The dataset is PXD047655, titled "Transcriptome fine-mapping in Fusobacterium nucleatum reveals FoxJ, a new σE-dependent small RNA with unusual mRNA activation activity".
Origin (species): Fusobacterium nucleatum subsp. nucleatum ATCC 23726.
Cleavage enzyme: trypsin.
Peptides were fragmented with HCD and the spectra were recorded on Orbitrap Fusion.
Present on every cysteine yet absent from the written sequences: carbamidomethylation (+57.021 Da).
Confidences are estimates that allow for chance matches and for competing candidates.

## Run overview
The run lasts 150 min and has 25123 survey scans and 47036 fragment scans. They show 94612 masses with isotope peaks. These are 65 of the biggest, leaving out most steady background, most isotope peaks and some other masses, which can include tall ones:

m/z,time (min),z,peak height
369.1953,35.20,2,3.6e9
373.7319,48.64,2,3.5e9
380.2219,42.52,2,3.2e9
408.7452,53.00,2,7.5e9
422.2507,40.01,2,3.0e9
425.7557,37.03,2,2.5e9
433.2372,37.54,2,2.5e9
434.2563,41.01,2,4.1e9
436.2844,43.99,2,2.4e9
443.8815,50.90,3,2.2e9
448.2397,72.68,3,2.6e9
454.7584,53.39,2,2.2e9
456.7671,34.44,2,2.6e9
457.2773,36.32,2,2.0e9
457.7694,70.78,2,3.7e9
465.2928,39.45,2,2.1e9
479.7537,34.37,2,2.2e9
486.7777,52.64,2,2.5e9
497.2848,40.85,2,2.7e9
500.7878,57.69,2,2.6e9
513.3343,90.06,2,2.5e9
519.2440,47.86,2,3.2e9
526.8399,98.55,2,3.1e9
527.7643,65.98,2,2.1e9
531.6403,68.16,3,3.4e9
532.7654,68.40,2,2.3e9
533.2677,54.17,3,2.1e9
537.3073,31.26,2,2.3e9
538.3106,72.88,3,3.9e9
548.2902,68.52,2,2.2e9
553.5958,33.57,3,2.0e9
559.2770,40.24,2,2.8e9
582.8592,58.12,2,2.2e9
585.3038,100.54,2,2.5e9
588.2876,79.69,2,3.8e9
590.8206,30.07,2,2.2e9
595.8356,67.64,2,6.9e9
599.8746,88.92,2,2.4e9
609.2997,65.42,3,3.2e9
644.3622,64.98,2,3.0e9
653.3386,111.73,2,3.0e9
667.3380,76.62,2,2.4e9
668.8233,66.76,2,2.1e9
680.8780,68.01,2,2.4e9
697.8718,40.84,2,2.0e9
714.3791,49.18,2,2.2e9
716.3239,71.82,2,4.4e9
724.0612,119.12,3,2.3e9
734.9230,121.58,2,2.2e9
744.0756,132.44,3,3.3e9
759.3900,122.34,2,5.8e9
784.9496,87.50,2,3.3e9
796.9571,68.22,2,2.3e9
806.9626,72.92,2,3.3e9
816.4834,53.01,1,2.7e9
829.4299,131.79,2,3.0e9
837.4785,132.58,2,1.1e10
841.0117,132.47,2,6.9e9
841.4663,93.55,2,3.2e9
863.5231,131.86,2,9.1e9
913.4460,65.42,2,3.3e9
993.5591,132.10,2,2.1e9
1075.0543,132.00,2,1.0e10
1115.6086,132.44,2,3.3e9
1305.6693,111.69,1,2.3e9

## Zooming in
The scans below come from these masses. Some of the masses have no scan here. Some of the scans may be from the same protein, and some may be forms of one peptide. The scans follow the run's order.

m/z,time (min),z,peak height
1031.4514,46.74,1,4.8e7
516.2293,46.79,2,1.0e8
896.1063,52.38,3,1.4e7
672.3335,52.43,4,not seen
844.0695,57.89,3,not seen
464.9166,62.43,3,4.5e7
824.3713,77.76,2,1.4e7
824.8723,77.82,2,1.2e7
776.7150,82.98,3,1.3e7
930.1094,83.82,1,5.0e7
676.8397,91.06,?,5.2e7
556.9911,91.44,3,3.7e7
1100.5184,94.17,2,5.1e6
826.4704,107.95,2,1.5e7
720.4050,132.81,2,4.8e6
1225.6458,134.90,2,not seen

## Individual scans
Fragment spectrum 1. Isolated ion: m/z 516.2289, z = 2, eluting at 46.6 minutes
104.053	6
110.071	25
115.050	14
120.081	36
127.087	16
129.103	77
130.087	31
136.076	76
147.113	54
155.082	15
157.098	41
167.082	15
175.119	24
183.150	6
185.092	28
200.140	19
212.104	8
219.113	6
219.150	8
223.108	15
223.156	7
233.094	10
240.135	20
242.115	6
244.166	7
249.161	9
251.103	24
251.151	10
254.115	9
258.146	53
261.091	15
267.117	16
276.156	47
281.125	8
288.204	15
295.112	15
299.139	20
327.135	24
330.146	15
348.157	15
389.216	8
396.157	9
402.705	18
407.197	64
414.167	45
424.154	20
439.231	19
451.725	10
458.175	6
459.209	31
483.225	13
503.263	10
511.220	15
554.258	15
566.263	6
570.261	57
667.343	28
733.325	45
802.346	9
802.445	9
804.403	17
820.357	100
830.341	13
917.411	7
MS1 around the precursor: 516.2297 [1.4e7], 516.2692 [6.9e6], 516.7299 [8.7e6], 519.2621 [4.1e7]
ID: GGPSYYMEK
Estimated confidence: 99%
Protein: Alanine:cation symporter family protein (DNF10_10105, A0A323U7V2)
Annotation: {"y1": 147.11, "y2": 276.16, "y3": 407.20, "y4": 570.26, "y5": 733.33, "y6": 820.36, "y7": 917.41, "y7²⁺": 459.21, "b2": 115.05, "b3": 212.10, "b4": 299.14, "y1-H2O": 129.10, "y1-NH3": 130.09, "y2-H2O": 258.15, "y6-H2O": 802.35, "b4-H2O": 281.13, "internal-GP-CO": 127.09, "internal-GP": 155.08, "internal-PS-CO": 157.10, "internal-PS-H2O": 167.08, "internal-PS": 185.09, "internal-SY-CO": 223.11, "internal-ME-CO": 233.09, "internal-GPS": 242.12, "internal-SY": 251.10, "internal-ME": 261.09, "internal-YM-CO": 267.12, "internal-YM": 295.11, "internal-YY": 327.14, "internal-PSY-H2O": 330.15, "internal-PSY": 348.16, "internal-SYY-H2O": 396.16, "internal-SYY": 414.17, "internal-YME": 424.15, "internal-YYM": 458.18, "internal-PSYY": 511.22, "imm M": 104.05, "imm Y": 136.08}
Probably co-isolated: NIHLDTYR [z=2] - y1 175.12, y3 439.23, y4 554.26, y5 667.34, y6 804.40

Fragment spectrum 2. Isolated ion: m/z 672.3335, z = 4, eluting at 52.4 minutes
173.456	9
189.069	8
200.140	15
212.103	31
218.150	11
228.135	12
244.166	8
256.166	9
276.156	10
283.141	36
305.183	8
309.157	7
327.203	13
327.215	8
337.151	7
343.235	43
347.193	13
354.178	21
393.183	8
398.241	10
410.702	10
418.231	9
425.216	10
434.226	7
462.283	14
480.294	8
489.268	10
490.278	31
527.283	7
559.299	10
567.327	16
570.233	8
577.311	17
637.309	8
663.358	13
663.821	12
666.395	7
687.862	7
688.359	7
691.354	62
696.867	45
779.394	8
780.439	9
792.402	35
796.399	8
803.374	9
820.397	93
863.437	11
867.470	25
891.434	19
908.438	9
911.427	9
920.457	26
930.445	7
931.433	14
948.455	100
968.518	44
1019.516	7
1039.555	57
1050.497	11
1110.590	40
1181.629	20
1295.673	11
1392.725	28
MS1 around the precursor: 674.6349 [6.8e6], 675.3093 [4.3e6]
ID: RGLYSNEAGMGSAPNAAATSNVSHPVK
Estimated confidence: 99%
Protein: Alanine:cation symporter family protein (DNF10_10105, A0A323U7V2)
Annotation: {"y3": 343.24, "y4": 480.29, "y5": 567.33, "y6": 666.40, "y7": 780.44, "y8": 867.47, "y9": 968.52, "y10": 1039.56, "y10³⁺": 347.19, "y11": 1110.59, "y12": 1181.63, "y13": 1295.67, "y14": 1392.73, "y14²⁺": 696.87, "b3": 327.22, "b4": 490.28, "b5": 577.31, "b6": 691.35, "b7": 820.40, "b7²⁺": 410.70, "b8": 891.43, "b9": 948.46, "y4-H2O": 462.28, "y14-H2O²⁺": 687.86, "y14-NH3²⁺": 688.36, "b5-H2O": 559.30, "b7-NH3": 803.37, "b9-H2O": 930.45, "b9-NH3": 931.43, "a6": 663.36, "a7": 792.40, "a8": 863.44, "a9": 920.46, "internal-GM": 189.07, "internal-PN": 212.10, "internal-APN": 283.14, "internal-APNA": 354.18, "internal-PNAAA": 425.22}

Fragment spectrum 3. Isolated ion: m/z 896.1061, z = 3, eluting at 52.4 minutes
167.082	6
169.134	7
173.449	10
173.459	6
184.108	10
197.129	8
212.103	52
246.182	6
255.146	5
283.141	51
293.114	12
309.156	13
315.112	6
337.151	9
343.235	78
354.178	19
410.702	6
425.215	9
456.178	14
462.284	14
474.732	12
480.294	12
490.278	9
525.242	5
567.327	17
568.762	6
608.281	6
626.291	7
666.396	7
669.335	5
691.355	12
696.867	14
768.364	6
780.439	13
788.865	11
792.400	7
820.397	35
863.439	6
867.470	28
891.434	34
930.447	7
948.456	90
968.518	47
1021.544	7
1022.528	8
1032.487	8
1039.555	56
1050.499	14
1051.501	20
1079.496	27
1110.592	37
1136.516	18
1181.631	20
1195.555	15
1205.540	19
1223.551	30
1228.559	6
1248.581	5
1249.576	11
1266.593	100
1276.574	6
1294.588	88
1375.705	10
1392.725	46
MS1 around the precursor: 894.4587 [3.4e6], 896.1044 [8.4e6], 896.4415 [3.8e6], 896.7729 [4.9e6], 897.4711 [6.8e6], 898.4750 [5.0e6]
The same neutral mass as scan 2, in a different charge state and at about the same time. Recurring here: scan 2's y7, y8, y9, y10, y11, y12, y14 and y14²⁺.
ID: RGLYSNEAGMGSAPNAAATSNVSHPVK
Estimated confidence: 99%
Protein: Alanine:cation symporter family protein (DNF10_10105, A0A323U7V2)
Annotation: {"y2": 246.18, "y3": 343.24, "y4": 480.29, "y5": 567.33, "y6": 666.40, "y7": 780.44, "y8": 867.47, "y9": 968.52, "y10": 1039.56, "y11": 1110.59, "y12": 1181.63, "y14": 1392.73, "y14²⁺": 696.87, "b4": 490.28, "b6": 691.36, "b7": 820.40, "b7²⁺": 410.70, "b8": 891.43, "b9": 948.46, "b9²⁺": 474.73, "b10": 1079.50, "b11": 1136.52, "b11²⁺": 568.76, "b12": 1223.55, "b13": 1294.59, "b16²⁺": 788.87, "y4-H2O": 462.28, "y10-H2O": 1021.54, "y10-NH3": 1022.53, "y14-NH3": 1375.71, "b9-H2O": 930.45, "b12-H2O": 1205.54, "b13-H2O": 1276.57, "b22-H2O²⁺": 1051.50, "a7": 792.40, "a8": 863.44, "a12": 1195.56, "a13": 1266.59, "internal-PV-CO": 169.13, "internal-PN-CO": 184.11, "internal-PV": 197.13, "internal-PN": 212.10, "internal-APN": 283.14, "internal-APNA": 354.18, "internal-PNAAA": 425.22}

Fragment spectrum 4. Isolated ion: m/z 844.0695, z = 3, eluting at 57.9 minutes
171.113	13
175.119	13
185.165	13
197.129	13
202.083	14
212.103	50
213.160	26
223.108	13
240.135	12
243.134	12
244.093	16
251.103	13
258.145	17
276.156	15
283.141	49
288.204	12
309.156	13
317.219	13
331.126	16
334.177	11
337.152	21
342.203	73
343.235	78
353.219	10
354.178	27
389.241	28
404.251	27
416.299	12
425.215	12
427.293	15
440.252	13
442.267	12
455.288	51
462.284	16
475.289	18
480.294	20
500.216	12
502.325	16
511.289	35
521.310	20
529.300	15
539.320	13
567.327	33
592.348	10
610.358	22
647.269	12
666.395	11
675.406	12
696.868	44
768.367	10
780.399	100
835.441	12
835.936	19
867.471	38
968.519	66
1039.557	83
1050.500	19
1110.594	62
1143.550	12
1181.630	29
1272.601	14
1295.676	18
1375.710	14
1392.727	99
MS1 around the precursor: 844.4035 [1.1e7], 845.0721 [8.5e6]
Compared with scan 3, the neutral mass is about 156.11 Da lighter. The peaks in common include scan 3's y6, y8, y9, y10, y11, y12, y14 and y14²⁺. Shifted by that mass: that scan's b4 to 334.18 (b3 here).
ID: GLYSNEAGMGSAPNAAATSNVSHPVK
Estimated confidence: 99%
Protein: Alanine:cation symporter family protein (DNF10_10105, A0A323U7V2)
Annotation: {"y3": 343.24, "y4": 480.29, "y5": 567.33, "y6": 666.40, "y8": 867.47, "y9": 968.52, "y10": 1039.56, "y11": 1110.59, "y12": 1181.63, "y13": 1295.68, "y14": 1392.73, "y14²⁺": 696.87, "b2": 171.11, "b3": 334.18, "y4-H2O": 462.28, "y14-NH3": 1375.71, "b6-NH3": 647.27, "internal-APN": 283.14, "internal-SNE": 331.13, "internal-APNA": 354.18, "internal-PNAAA": 425.22}

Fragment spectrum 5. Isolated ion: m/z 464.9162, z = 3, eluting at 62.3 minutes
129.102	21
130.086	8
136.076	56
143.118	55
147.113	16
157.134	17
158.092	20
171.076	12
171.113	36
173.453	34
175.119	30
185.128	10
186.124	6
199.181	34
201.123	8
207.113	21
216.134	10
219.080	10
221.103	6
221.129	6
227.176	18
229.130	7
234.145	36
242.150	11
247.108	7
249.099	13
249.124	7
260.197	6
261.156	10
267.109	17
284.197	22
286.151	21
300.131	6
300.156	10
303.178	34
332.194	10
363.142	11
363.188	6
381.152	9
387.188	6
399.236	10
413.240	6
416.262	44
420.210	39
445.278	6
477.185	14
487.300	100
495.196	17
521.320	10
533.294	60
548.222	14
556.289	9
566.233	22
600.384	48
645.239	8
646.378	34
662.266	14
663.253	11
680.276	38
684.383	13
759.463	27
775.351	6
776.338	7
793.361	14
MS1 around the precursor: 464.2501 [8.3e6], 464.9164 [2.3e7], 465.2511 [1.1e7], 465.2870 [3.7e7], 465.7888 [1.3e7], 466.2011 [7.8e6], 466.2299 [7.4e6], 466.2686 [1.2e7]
ID: EHNNANILALGAR
Estimated confidence: 99%
Protein: Ribose-5-phosphate isomerase B (rpiB, D5RCQ0)
Annotation: {"y1": 175.12, "y3": 303.18, "y4": 416.26, "y5": 487.30, "y6": 600.38, "b2": 267.11, "b3": 381.15, "b4": 495.20, "b5": 566.23, "b6": 680.28, "b7": 793.36, "y1-NH3": 158.09, "y2-NH3": 229.13, "y3-NH3": 286.15, "y4-NH3": 399.24, "b2-H2O": 249.10, "b3-H2O": 363.14, "b4-H2O": 477.19, "b5-H2O": 548.22, "b6-H2O": 662.27, "b6-NH3": 663.25, "b7-H2O": 775.35, "b7-NH3": 776.34, "internal-LG-CO": 143.12, "internal-LA-CO": 157.13, "internal-LG": 171.11, "internal-LA": 185.13, "internal-IL-CO": 199.18, "internal-IL": 227.18, "internal-ALG": 242.15, "internal-NNA": 300.13}

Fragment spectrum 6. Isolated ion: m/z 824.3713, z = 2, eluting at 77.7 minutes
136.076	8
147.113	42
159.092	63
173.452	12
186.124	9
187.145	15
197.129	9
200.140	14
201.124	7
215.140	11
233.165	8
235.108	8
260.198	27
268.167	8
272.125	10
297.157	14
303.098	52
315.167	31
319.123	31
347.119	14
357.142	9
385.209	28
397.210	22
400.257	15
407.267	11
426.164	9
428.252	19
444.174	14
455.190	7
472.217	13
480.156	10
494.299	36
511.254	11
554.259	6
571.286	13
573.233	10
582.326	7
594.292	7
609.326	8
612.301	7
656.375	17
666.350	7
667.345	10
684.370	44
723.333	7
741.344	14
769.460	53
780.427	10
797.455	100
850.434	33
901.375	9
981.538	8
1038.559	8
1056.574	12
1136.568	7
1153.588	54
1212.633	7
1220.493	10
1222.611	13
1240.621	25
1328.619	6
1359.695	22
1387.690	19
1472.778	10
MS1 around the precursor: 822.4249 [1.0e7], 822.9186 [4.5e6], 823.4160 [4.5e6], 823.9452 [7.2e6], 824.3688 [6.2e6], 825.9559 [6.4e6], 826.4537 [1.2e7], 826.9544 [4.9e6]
ID: AKDIPGLENTECWD
Estimated confidence: 90%
Protein: Alanine:cation symporter family protein (DNF10_10105, A0A323U7V2)
Annotation: {"y3": 480.16, "y10": 1220.49, "b2": 200.14, "b3": 315.17, "b4": 428.25, "b6": 582.33, "b12": 1328.62, "b3-H2O": 297.16, "a4": 400.26, "imm W": 159.09}

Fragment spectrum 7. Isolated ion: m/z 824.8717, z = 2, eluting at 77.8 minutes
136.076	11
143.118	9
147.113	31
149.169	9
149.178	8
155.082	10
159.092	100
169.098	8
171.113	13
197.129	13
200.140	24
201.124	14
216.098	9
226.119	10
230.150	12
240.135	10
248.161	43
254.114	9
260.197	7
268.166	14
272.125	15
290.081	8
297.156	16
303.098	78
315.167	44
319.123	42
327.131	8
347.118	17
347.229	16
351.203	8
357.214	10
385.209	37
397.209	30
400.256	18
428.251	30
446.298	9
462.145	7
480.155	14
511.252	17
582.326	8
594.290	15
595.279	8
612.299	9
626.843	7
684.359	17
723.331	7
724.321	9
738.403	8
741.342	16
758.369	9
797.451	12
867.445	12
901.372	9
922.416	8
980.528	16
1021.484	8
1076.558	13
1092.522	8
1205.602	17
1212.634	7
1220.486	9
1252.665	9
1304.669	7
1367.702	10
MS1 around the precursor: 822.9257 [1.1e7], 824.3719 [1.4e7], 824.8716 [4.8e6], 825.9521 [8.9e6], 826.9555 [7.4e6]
ID: AKDIPGLENTECWD as its M+1 isotope
Estimated confidence: 65%
Lower-ranked matches: another sequence or form (prob. 35%)
Protein: Alanine:cation symporter family protein (DNF10_10105, A0A323U7V2), if the peptide is right
Annotation: {"y3": 480.16, "y10": 1220.49, "b2": 200.14, "b3": 315.17, "b4": 428.25, "b6": 582.33, "y3-H2O": 462.15, "b3-H2O": 297.16, "a4": 400.26, "internal-IPG": 268.17, "internal-KDI": 357.21, "internal-PGLE": 397.21, "internal-PGLEN": 511.25, "internal-PGLENT": 612.30, "imm W": 159.09}

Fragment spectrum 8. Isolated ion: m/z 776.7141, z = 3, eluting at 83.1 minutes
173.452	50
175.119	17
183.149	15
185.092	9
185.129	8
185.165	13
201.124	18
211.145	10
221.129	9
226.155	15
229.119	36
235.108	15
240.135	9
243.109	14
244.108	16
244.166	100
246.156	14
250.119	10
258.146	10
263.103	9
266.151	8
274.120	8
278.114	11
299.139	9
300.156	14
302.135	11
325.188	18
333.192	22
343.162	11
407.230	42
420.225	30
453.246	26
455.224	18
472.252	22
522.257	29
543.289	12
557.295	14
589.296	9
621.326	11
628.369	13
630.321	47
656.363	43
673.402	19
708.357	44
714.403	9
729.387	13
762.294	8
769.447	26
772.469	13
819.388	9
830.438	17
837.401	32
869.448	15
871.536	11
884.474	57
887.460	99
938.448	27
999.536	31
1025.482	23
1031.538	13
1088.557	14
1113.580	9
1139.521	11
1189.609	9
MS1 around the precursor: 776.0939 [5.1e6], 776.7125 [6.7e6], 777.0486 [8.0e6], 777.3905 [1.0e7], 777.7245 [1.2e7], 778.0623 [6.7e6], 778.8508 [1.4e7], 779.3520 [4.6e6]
ID: KEGIEVIDFGTNSTESVDYPK
Estimated confidence: 99%
Protein: Ribose-5-phosphate isomerase B (rpiB, D5RCQ0)
Annotation: {"y2": 244.17, "y3": 407.23, "y4": 522.26, "y5": 621.33, "y6": 708.36, "y7": 837.40, "y8": 938.45, "y9": 1025.48, "y10": 1139.52, "b2": 258.15, "b5": 557.30, "b6": 656.36, "b7": 769.45, "b8": 884.47, "b9": 1031.54, "b10": 1088.56, "b11": 1189.61, "y2-H2O": 226.16, "y7-H2O": 819.39, "b2-H2O": 240.14, "a6": 628.37, "internal-EGI": 300.16, "internal-SVD": 302.14}
Probably co-isolated: VENYGSEVPLNQIGTVSAPEAR [z=3] - y1 175.12, b2 229.12, y2 246.16, b3 343.16, y4 472.25, y5 543.29, y6 630.32, y7 729.39, y8 830.44, y9 887.46

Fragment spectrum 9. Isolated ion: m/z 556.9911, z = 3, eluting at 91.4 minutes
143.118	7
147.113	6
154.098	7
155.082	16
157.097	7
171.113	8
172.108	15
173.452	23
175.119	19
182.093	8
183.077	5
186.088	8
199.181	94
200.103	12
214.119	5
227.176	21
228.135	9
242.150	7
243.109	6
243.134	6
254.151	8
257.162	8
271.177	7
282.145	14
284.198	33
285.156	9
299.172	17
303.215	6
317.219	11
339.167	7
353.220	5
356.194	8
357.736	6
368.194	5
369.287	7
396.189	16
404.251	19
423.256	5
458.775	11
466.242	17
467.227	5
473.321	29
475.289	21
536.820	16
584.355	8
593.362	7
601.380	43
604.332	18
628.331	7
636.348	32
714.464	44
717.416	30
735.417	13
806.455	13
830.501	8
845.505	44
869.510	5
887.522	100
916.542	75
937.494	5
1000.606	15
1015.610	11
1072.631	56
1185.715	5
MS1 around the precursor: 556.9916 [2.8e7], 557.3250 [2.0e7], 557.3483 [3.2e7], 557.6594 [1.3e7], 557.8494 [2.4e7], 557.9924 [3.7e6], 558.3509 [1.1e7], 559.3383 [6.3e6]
ID: QAVGGAIGVAMLQGIKR
Estimated confidence: 99%
Protein: Alanine:cation symporter family protein (DNF10_10105, A0A323U7V2)
Annotation: {"y1": 175.12, "y2": 303.22, "y4": 473.32, "y5": 601.38, "y6": 714.46, "y6²⁺": 357.74, "y7": 845.51, "y7²⁺": 423.26, "y8": 916.54, "y8²⁺": 458.78, "y9": 1015.61, "y10": 1072.63, "y10²⁺": 536.82, "y11": 1185.72, "y11²⁺": 593.36, "b2": 200.10, "b3": 299.17, "b4": 356.19, "y5-NH3": 584.36, "b2-H2O": 182.09, "b2-NH3": 183.08, "b3-NH3": 282.15, "b4-NH3": 339.17, "b5-NH3": 396.19, "b6-H2O": 466.24, "b6-NH3": 467.23, "b8-H2O": 636.35, "b9-H2O": 735.42, "b10-H2O": 806.46, "b11-H2O": 937.49, "a2": 172.11, "a3": 271.18, "internal-AV-CO": 143.12, "internal-VG": 157.10, "internal-AV": 171.11, "internal-QG": 186.09, "internal-VGG": 214.12, "internal-AVG": 228.14, "internal-LQ": 242.15, "internal-AVGG": 285.16}
Probably co-isolated: IIGLLEASGIK [z=2] - y1 147.11, b2 227.18, b3 284.20, y3 317.22, y4 404.25, y5 475.29, y6 604.33, y7 717.42, y8 830.50, y9 887.52, y10 1000.61

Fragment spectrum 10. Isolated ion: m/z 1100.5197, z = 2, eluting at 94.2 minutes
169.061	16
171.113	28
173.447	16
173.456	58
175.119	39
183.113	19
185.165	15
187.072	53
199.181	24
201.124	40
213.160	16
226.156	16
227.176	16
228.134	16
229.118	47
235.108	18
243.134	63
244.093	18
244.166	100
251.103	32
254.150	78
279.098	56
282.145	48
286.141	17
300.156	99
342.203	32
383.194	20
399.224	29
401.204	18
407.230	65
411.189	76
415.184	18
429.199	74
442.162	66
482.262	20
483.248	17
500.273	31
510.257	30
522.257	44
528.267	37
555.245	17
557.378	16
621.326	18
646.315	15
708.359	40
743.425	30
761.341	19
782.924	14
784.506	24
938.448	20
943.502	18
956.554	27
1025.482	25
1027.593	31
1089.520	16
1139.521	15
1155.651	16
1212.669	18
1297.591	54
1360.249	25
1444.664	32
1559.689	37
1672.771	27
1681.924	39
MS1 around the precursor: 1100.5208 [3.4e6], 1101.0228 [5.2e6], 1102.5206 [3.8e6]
Relative to scan 8, this peptide measures about 128.10 Da lighter. Shared peaks include that scan's y2, y3, y4, y5, y6, y8, y9 and y10. Shifted by that mass: that scan's b5 to 429.20 (b4 here), b6 to 528.27 (b5 here).
ID: EGIEVIDFGTNSTESVDYPK
Estimated confidence: 99%
Protein: Ribose-5-phosphate isomerase B (rpiB, D5RCQ0)
Annotation: {"y2": 244.17, "y3": 407.23, "y4": 522.26, "y5": 621.33, "y6": 708.36, "y8": 938.45, "y9": 1025.48, "y10": 1139.52, "y12": 1297.59, "y13": 1444.66, "y14": 1559.69, "y15": 1672.77, "b2": 187.07, "b3": 300.16, "b4": 429.20, "b5": 528.27, "y2-H2O": 226.16, "b2-H2O": 169.06, "b3-H2O": 282.15, "b4-H2O": 411.19, "b5-H2O": 510.26, "a4": 401.20, "a5": 500.27, "internal-GI": 171.11, "internal-VI-CO": 185.17, "internal-EV-CO": 201.12, "internal-VI": 213.16, "internal-EV": 229.12, "internal-IE": 243.13, "internal-DY-CO": 251.10, "internal-DY": 279.10, "internal-IEV": 342.20, "internal-GIEV": 399.22}

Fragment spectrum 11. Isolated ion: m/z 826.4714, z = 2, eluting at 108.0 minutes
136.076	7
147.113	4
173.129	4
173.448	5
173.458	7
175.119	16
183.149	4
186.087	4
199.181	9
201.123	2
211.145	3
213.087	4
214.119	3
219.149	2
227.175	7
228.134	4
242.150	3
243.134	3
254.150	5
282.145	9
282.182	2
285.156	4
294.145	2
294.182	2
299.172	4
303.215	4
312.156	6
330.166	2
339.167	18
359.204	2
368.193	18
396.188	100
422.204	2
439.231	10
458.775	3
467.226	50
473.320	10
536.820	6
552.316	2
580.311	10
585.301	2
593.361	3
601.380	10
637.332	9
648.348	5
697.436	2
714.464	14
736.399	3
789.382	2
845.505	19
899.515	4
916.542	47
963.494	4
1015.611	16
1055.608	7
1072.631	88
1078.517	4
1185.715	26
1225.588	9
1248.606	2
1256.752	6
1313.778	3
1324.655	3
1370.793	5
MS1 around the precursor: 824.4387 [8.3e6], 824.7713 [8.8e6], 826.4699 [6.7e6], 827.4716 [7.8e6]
Compared with scan 9, the neutral mass is about 17.02 Da lighter. Shared peaks include scan 9's y7, y8, y8²⁺, y9, y10, y10²⁺, y11 and y11²⁺. Shifted by that mass: scan 9's b3 to 282.15, b4 to 339.17.
ID: (pyro)-QAVGGAIGVAMLQGIKR
Estimated confidence: 99%
Protein: Alanine:cation symporter family protein (DNF10_10105, A0A323U7V2)
Annotation: {"y1": 175.12, "y2": 303.22, "y4": 473.32, "y5": 601.38, "y6": 714.46, "y7": 845.51, "y8": 916.54, "y8²⁺": 458.78, "y9": 1015.61, "y10": 1072.63, "y10²⁺": 536.82, "y11": 1185.72, "y11²⁺": 593.36, "y12": 1256.75, "y13": 1313.78, "y14": 1370.79, "b3": 282.15, "b4": 339.17, "b5": 396.19, "b6": 467.23, "b7": 580.31, "b8": 637.33, "b9": 736.40, "y6-NH3": 697.44, "y8-NH3": 899.52, "y10-NH3": 1055.61, "a3": 254.15, "a5": 368.19, "a6": 439.23, "a7": 552.32, "internal-QG": 186.09, "internal-VGG": 214.12, "internal-AVG": 228.13, "internal-LQ": 242.15, "internal-AVGG": 285.16, "internal-LQG": 299.17}
Probably co-isolated: ETVVFDTVDWSVTR [z=2] - b3 330.17, y5 648.35, y8 963.49, y9 1078.52, y10 1225.59, y11 1324.66

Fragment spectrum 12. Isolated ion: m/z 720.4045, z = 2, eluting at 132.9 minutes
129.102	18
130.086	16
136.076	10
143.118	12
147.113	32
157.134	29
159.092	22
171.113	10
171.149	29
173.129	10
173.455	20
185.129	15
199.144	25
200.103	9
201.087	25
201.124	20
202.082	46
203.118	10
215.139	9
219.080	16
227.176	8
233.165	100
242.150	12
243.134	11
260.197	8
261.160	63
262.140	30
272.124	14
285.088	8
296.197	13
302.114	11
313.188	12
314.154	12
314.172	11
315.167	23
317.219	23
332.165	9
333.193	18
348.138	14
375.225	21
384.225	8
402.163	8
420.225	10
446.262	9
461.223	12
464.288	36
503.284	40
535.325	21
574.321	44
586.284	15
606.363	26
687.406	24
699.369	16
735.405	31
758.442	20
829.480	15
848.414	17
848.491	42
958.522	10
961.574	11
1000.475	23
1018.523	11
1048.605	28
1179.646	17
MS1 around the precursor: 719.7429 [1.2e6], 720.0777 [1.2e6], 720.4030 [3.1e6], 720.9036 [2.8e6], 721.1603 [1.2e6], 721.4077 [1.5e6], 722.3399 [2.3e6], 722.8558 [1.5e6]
ID: LFMSIIEAAFGLK
Estimated confidence: 99%
Protein: Alanine:cation symporter family protein (DNF10_10105, A0A323U7V2)
Annotation: {"y1": 147.11, "y2": 260.20, "y3": 317.22, "y4": 464.29, "y5": 535.33, "y6": 606.36, "y7": 735.41, "y8": 848.49, "y9": 961.57, "y10": 1048.61, "y11": 1179.65, "b2": 261.16, "y1-H2O": 129.10, "y1-NH3": 130.09, "b4-H2O": 461.22, "a2": 233.17, "internal-EAA": 272.12, "internal-MSI-H2O": 314.15, "internal-IEA": 314.17, "internal-MSI": 332.17}
Probably co-isolated: AIGSQEIWDMAEAALAGALDK [z=3] - b2 185.13, b3 242.15, y2 262.14, y3 375.23, y4 446.26, y5 503.28, y6 574.32, b6 586.28, y7 687.41, b7 699.37, y8 758.44, y9 829.48, y10 958.52, b9 1000.48

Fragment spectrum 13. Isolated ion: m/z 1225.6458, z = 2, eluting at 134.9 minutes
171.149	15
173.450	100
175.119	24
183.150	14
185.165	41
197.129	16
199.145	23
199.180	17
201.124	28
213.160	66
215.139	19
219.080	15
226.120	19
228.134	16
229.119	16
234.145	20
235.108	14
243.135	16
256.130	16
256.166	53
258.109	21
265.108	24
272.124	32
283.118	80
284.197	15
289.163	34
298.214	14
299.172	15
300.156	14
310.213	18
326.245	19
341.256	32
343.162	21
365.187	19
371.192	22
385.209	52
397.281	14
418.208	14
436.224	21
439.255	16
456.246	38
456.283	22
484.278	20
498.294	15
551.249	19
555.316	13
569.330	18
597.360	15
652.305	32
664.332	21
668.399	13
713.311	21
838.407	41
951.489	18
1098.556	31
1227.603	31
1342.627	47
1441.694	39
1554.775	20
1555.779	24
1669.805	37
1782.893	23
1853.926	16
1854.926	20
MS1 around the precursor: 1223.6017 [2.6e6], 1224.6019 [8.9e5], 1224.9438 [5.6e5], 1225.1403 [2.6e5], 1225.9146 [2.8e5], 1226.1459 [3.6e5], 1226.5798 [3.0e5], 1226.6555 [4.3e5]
ID: IVGDVLALDIVDEFLSVSFEGGR
Estimated confidence: 60%
Lower-ranked matches: IVGDVLALDIVDEFLVSSFEGGR (prob. 40%)
More than one sequence is compatible with the scan.
Protein: Ribose-5-phosphate isomerase B (rpiB, D5RCQ0), if the peptide is right
Annotation, assuming the first: {"y1": 175.12, "y3": 289.16, "y4": 418.21, "y6": 652.31, "y8": 838.41, "y9": 951.49, "y10": 1098.56, "y11": 1227.60, "y12": 1342.63, "y13": 1441.69, "y14": 1554.78, "y15": 1669.81, "y16": 1782.89, "y17": 1853.93, "b2": 213.16, "b4": 385.21, "b5": 484.28, "b6": 597.36, "b7": 668.40, "a2": 185.17, "a5": 456.28, "internal-VGD": 272.12, "internal-VLA": 284.20, "internal-LAL": 298.21, "internal-ALD": 300.16, "internal-VGDV": 371.19, "internal-VLAL": 397.28, "y14 M+1": 1555.78, "y17 M+1": 1854.93}

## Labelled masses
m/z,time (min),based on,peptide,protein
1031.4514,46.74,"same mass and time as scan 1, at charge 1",GGPSYYMEK,Alanine:cation symporter family protein (A0A323U7V2)
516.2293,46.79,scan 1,GGPSYYMEK,Alanine:cation symporter family protein (A0A323U7V2)
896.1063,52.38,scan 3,RGLYSNEAGMGSAPNAAATSNVSHPVK,Alanine:cation symporter family protein (A0A323U7V2)
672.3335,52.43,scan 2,RGLYSNEAGMGSAPNAAATSNVSHPVK,Alanine:cation symporter family protein (A0A323U7V2)
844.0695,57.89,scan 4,GLYSNEAGMGSAPNAAATSNVSHPVK,Alanine:cation symporter family protein (A0A323U7V2)
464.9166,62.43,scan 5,EHNNANILALGAR,rpiB
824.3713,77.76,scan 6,AKDIPGLENTECWD,Alanine:cation symporter family protein (A0A323U7V2)
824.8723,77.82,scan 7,AKDIPGLENTECWD as its M+1 isotope (uncertain),"Alanine:cation symporter family protein (A0A323U7V2), if the peptide is right"
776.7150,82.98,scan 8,KEGIEVIDFGTNSTESVDYPK,rpiB
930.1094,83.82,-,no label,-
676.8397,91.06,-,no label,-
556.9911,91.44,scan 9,QAVGGAIGVAMLQGIKR,Alanine:cation symporter family protein (A0A323U7V2)
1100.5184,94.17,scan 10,EGIEVIDFGTNSTESVDYPK,rpiB
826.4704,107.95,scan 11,(pyro)-QAVGGAIGVAMLQGIKR,Alanine:cation symporter family protein (A0A323U7V2)
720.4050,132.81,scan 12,LFMSIIEAAFGLK,Alanine:cation symporter family protein (A0A323U7V2)
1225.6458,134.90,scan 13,IVGDVLALDIVDEFLSVSFEGGR (uncertain),"rpiB, if the peptide is right"

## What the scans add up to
- Scans 1, 2, 3, 4, 6, 9, 11 and 12: 6 peptides of Alanine:cation symporter family protein (DNF10_10105, A0A323U7V2). These scans cover residues 137-145, 243-298 and 457-470 of its 471 residues. Scan 7 may belong here too.
- Scans 5, 8 and 10: 3 peptides of Ribose-5-phosphate isomerase B (rpiB, D5RCQ0). These scans cover residues 25-45 and 98-110 of its 149 residues. Scan 13 may belong here too.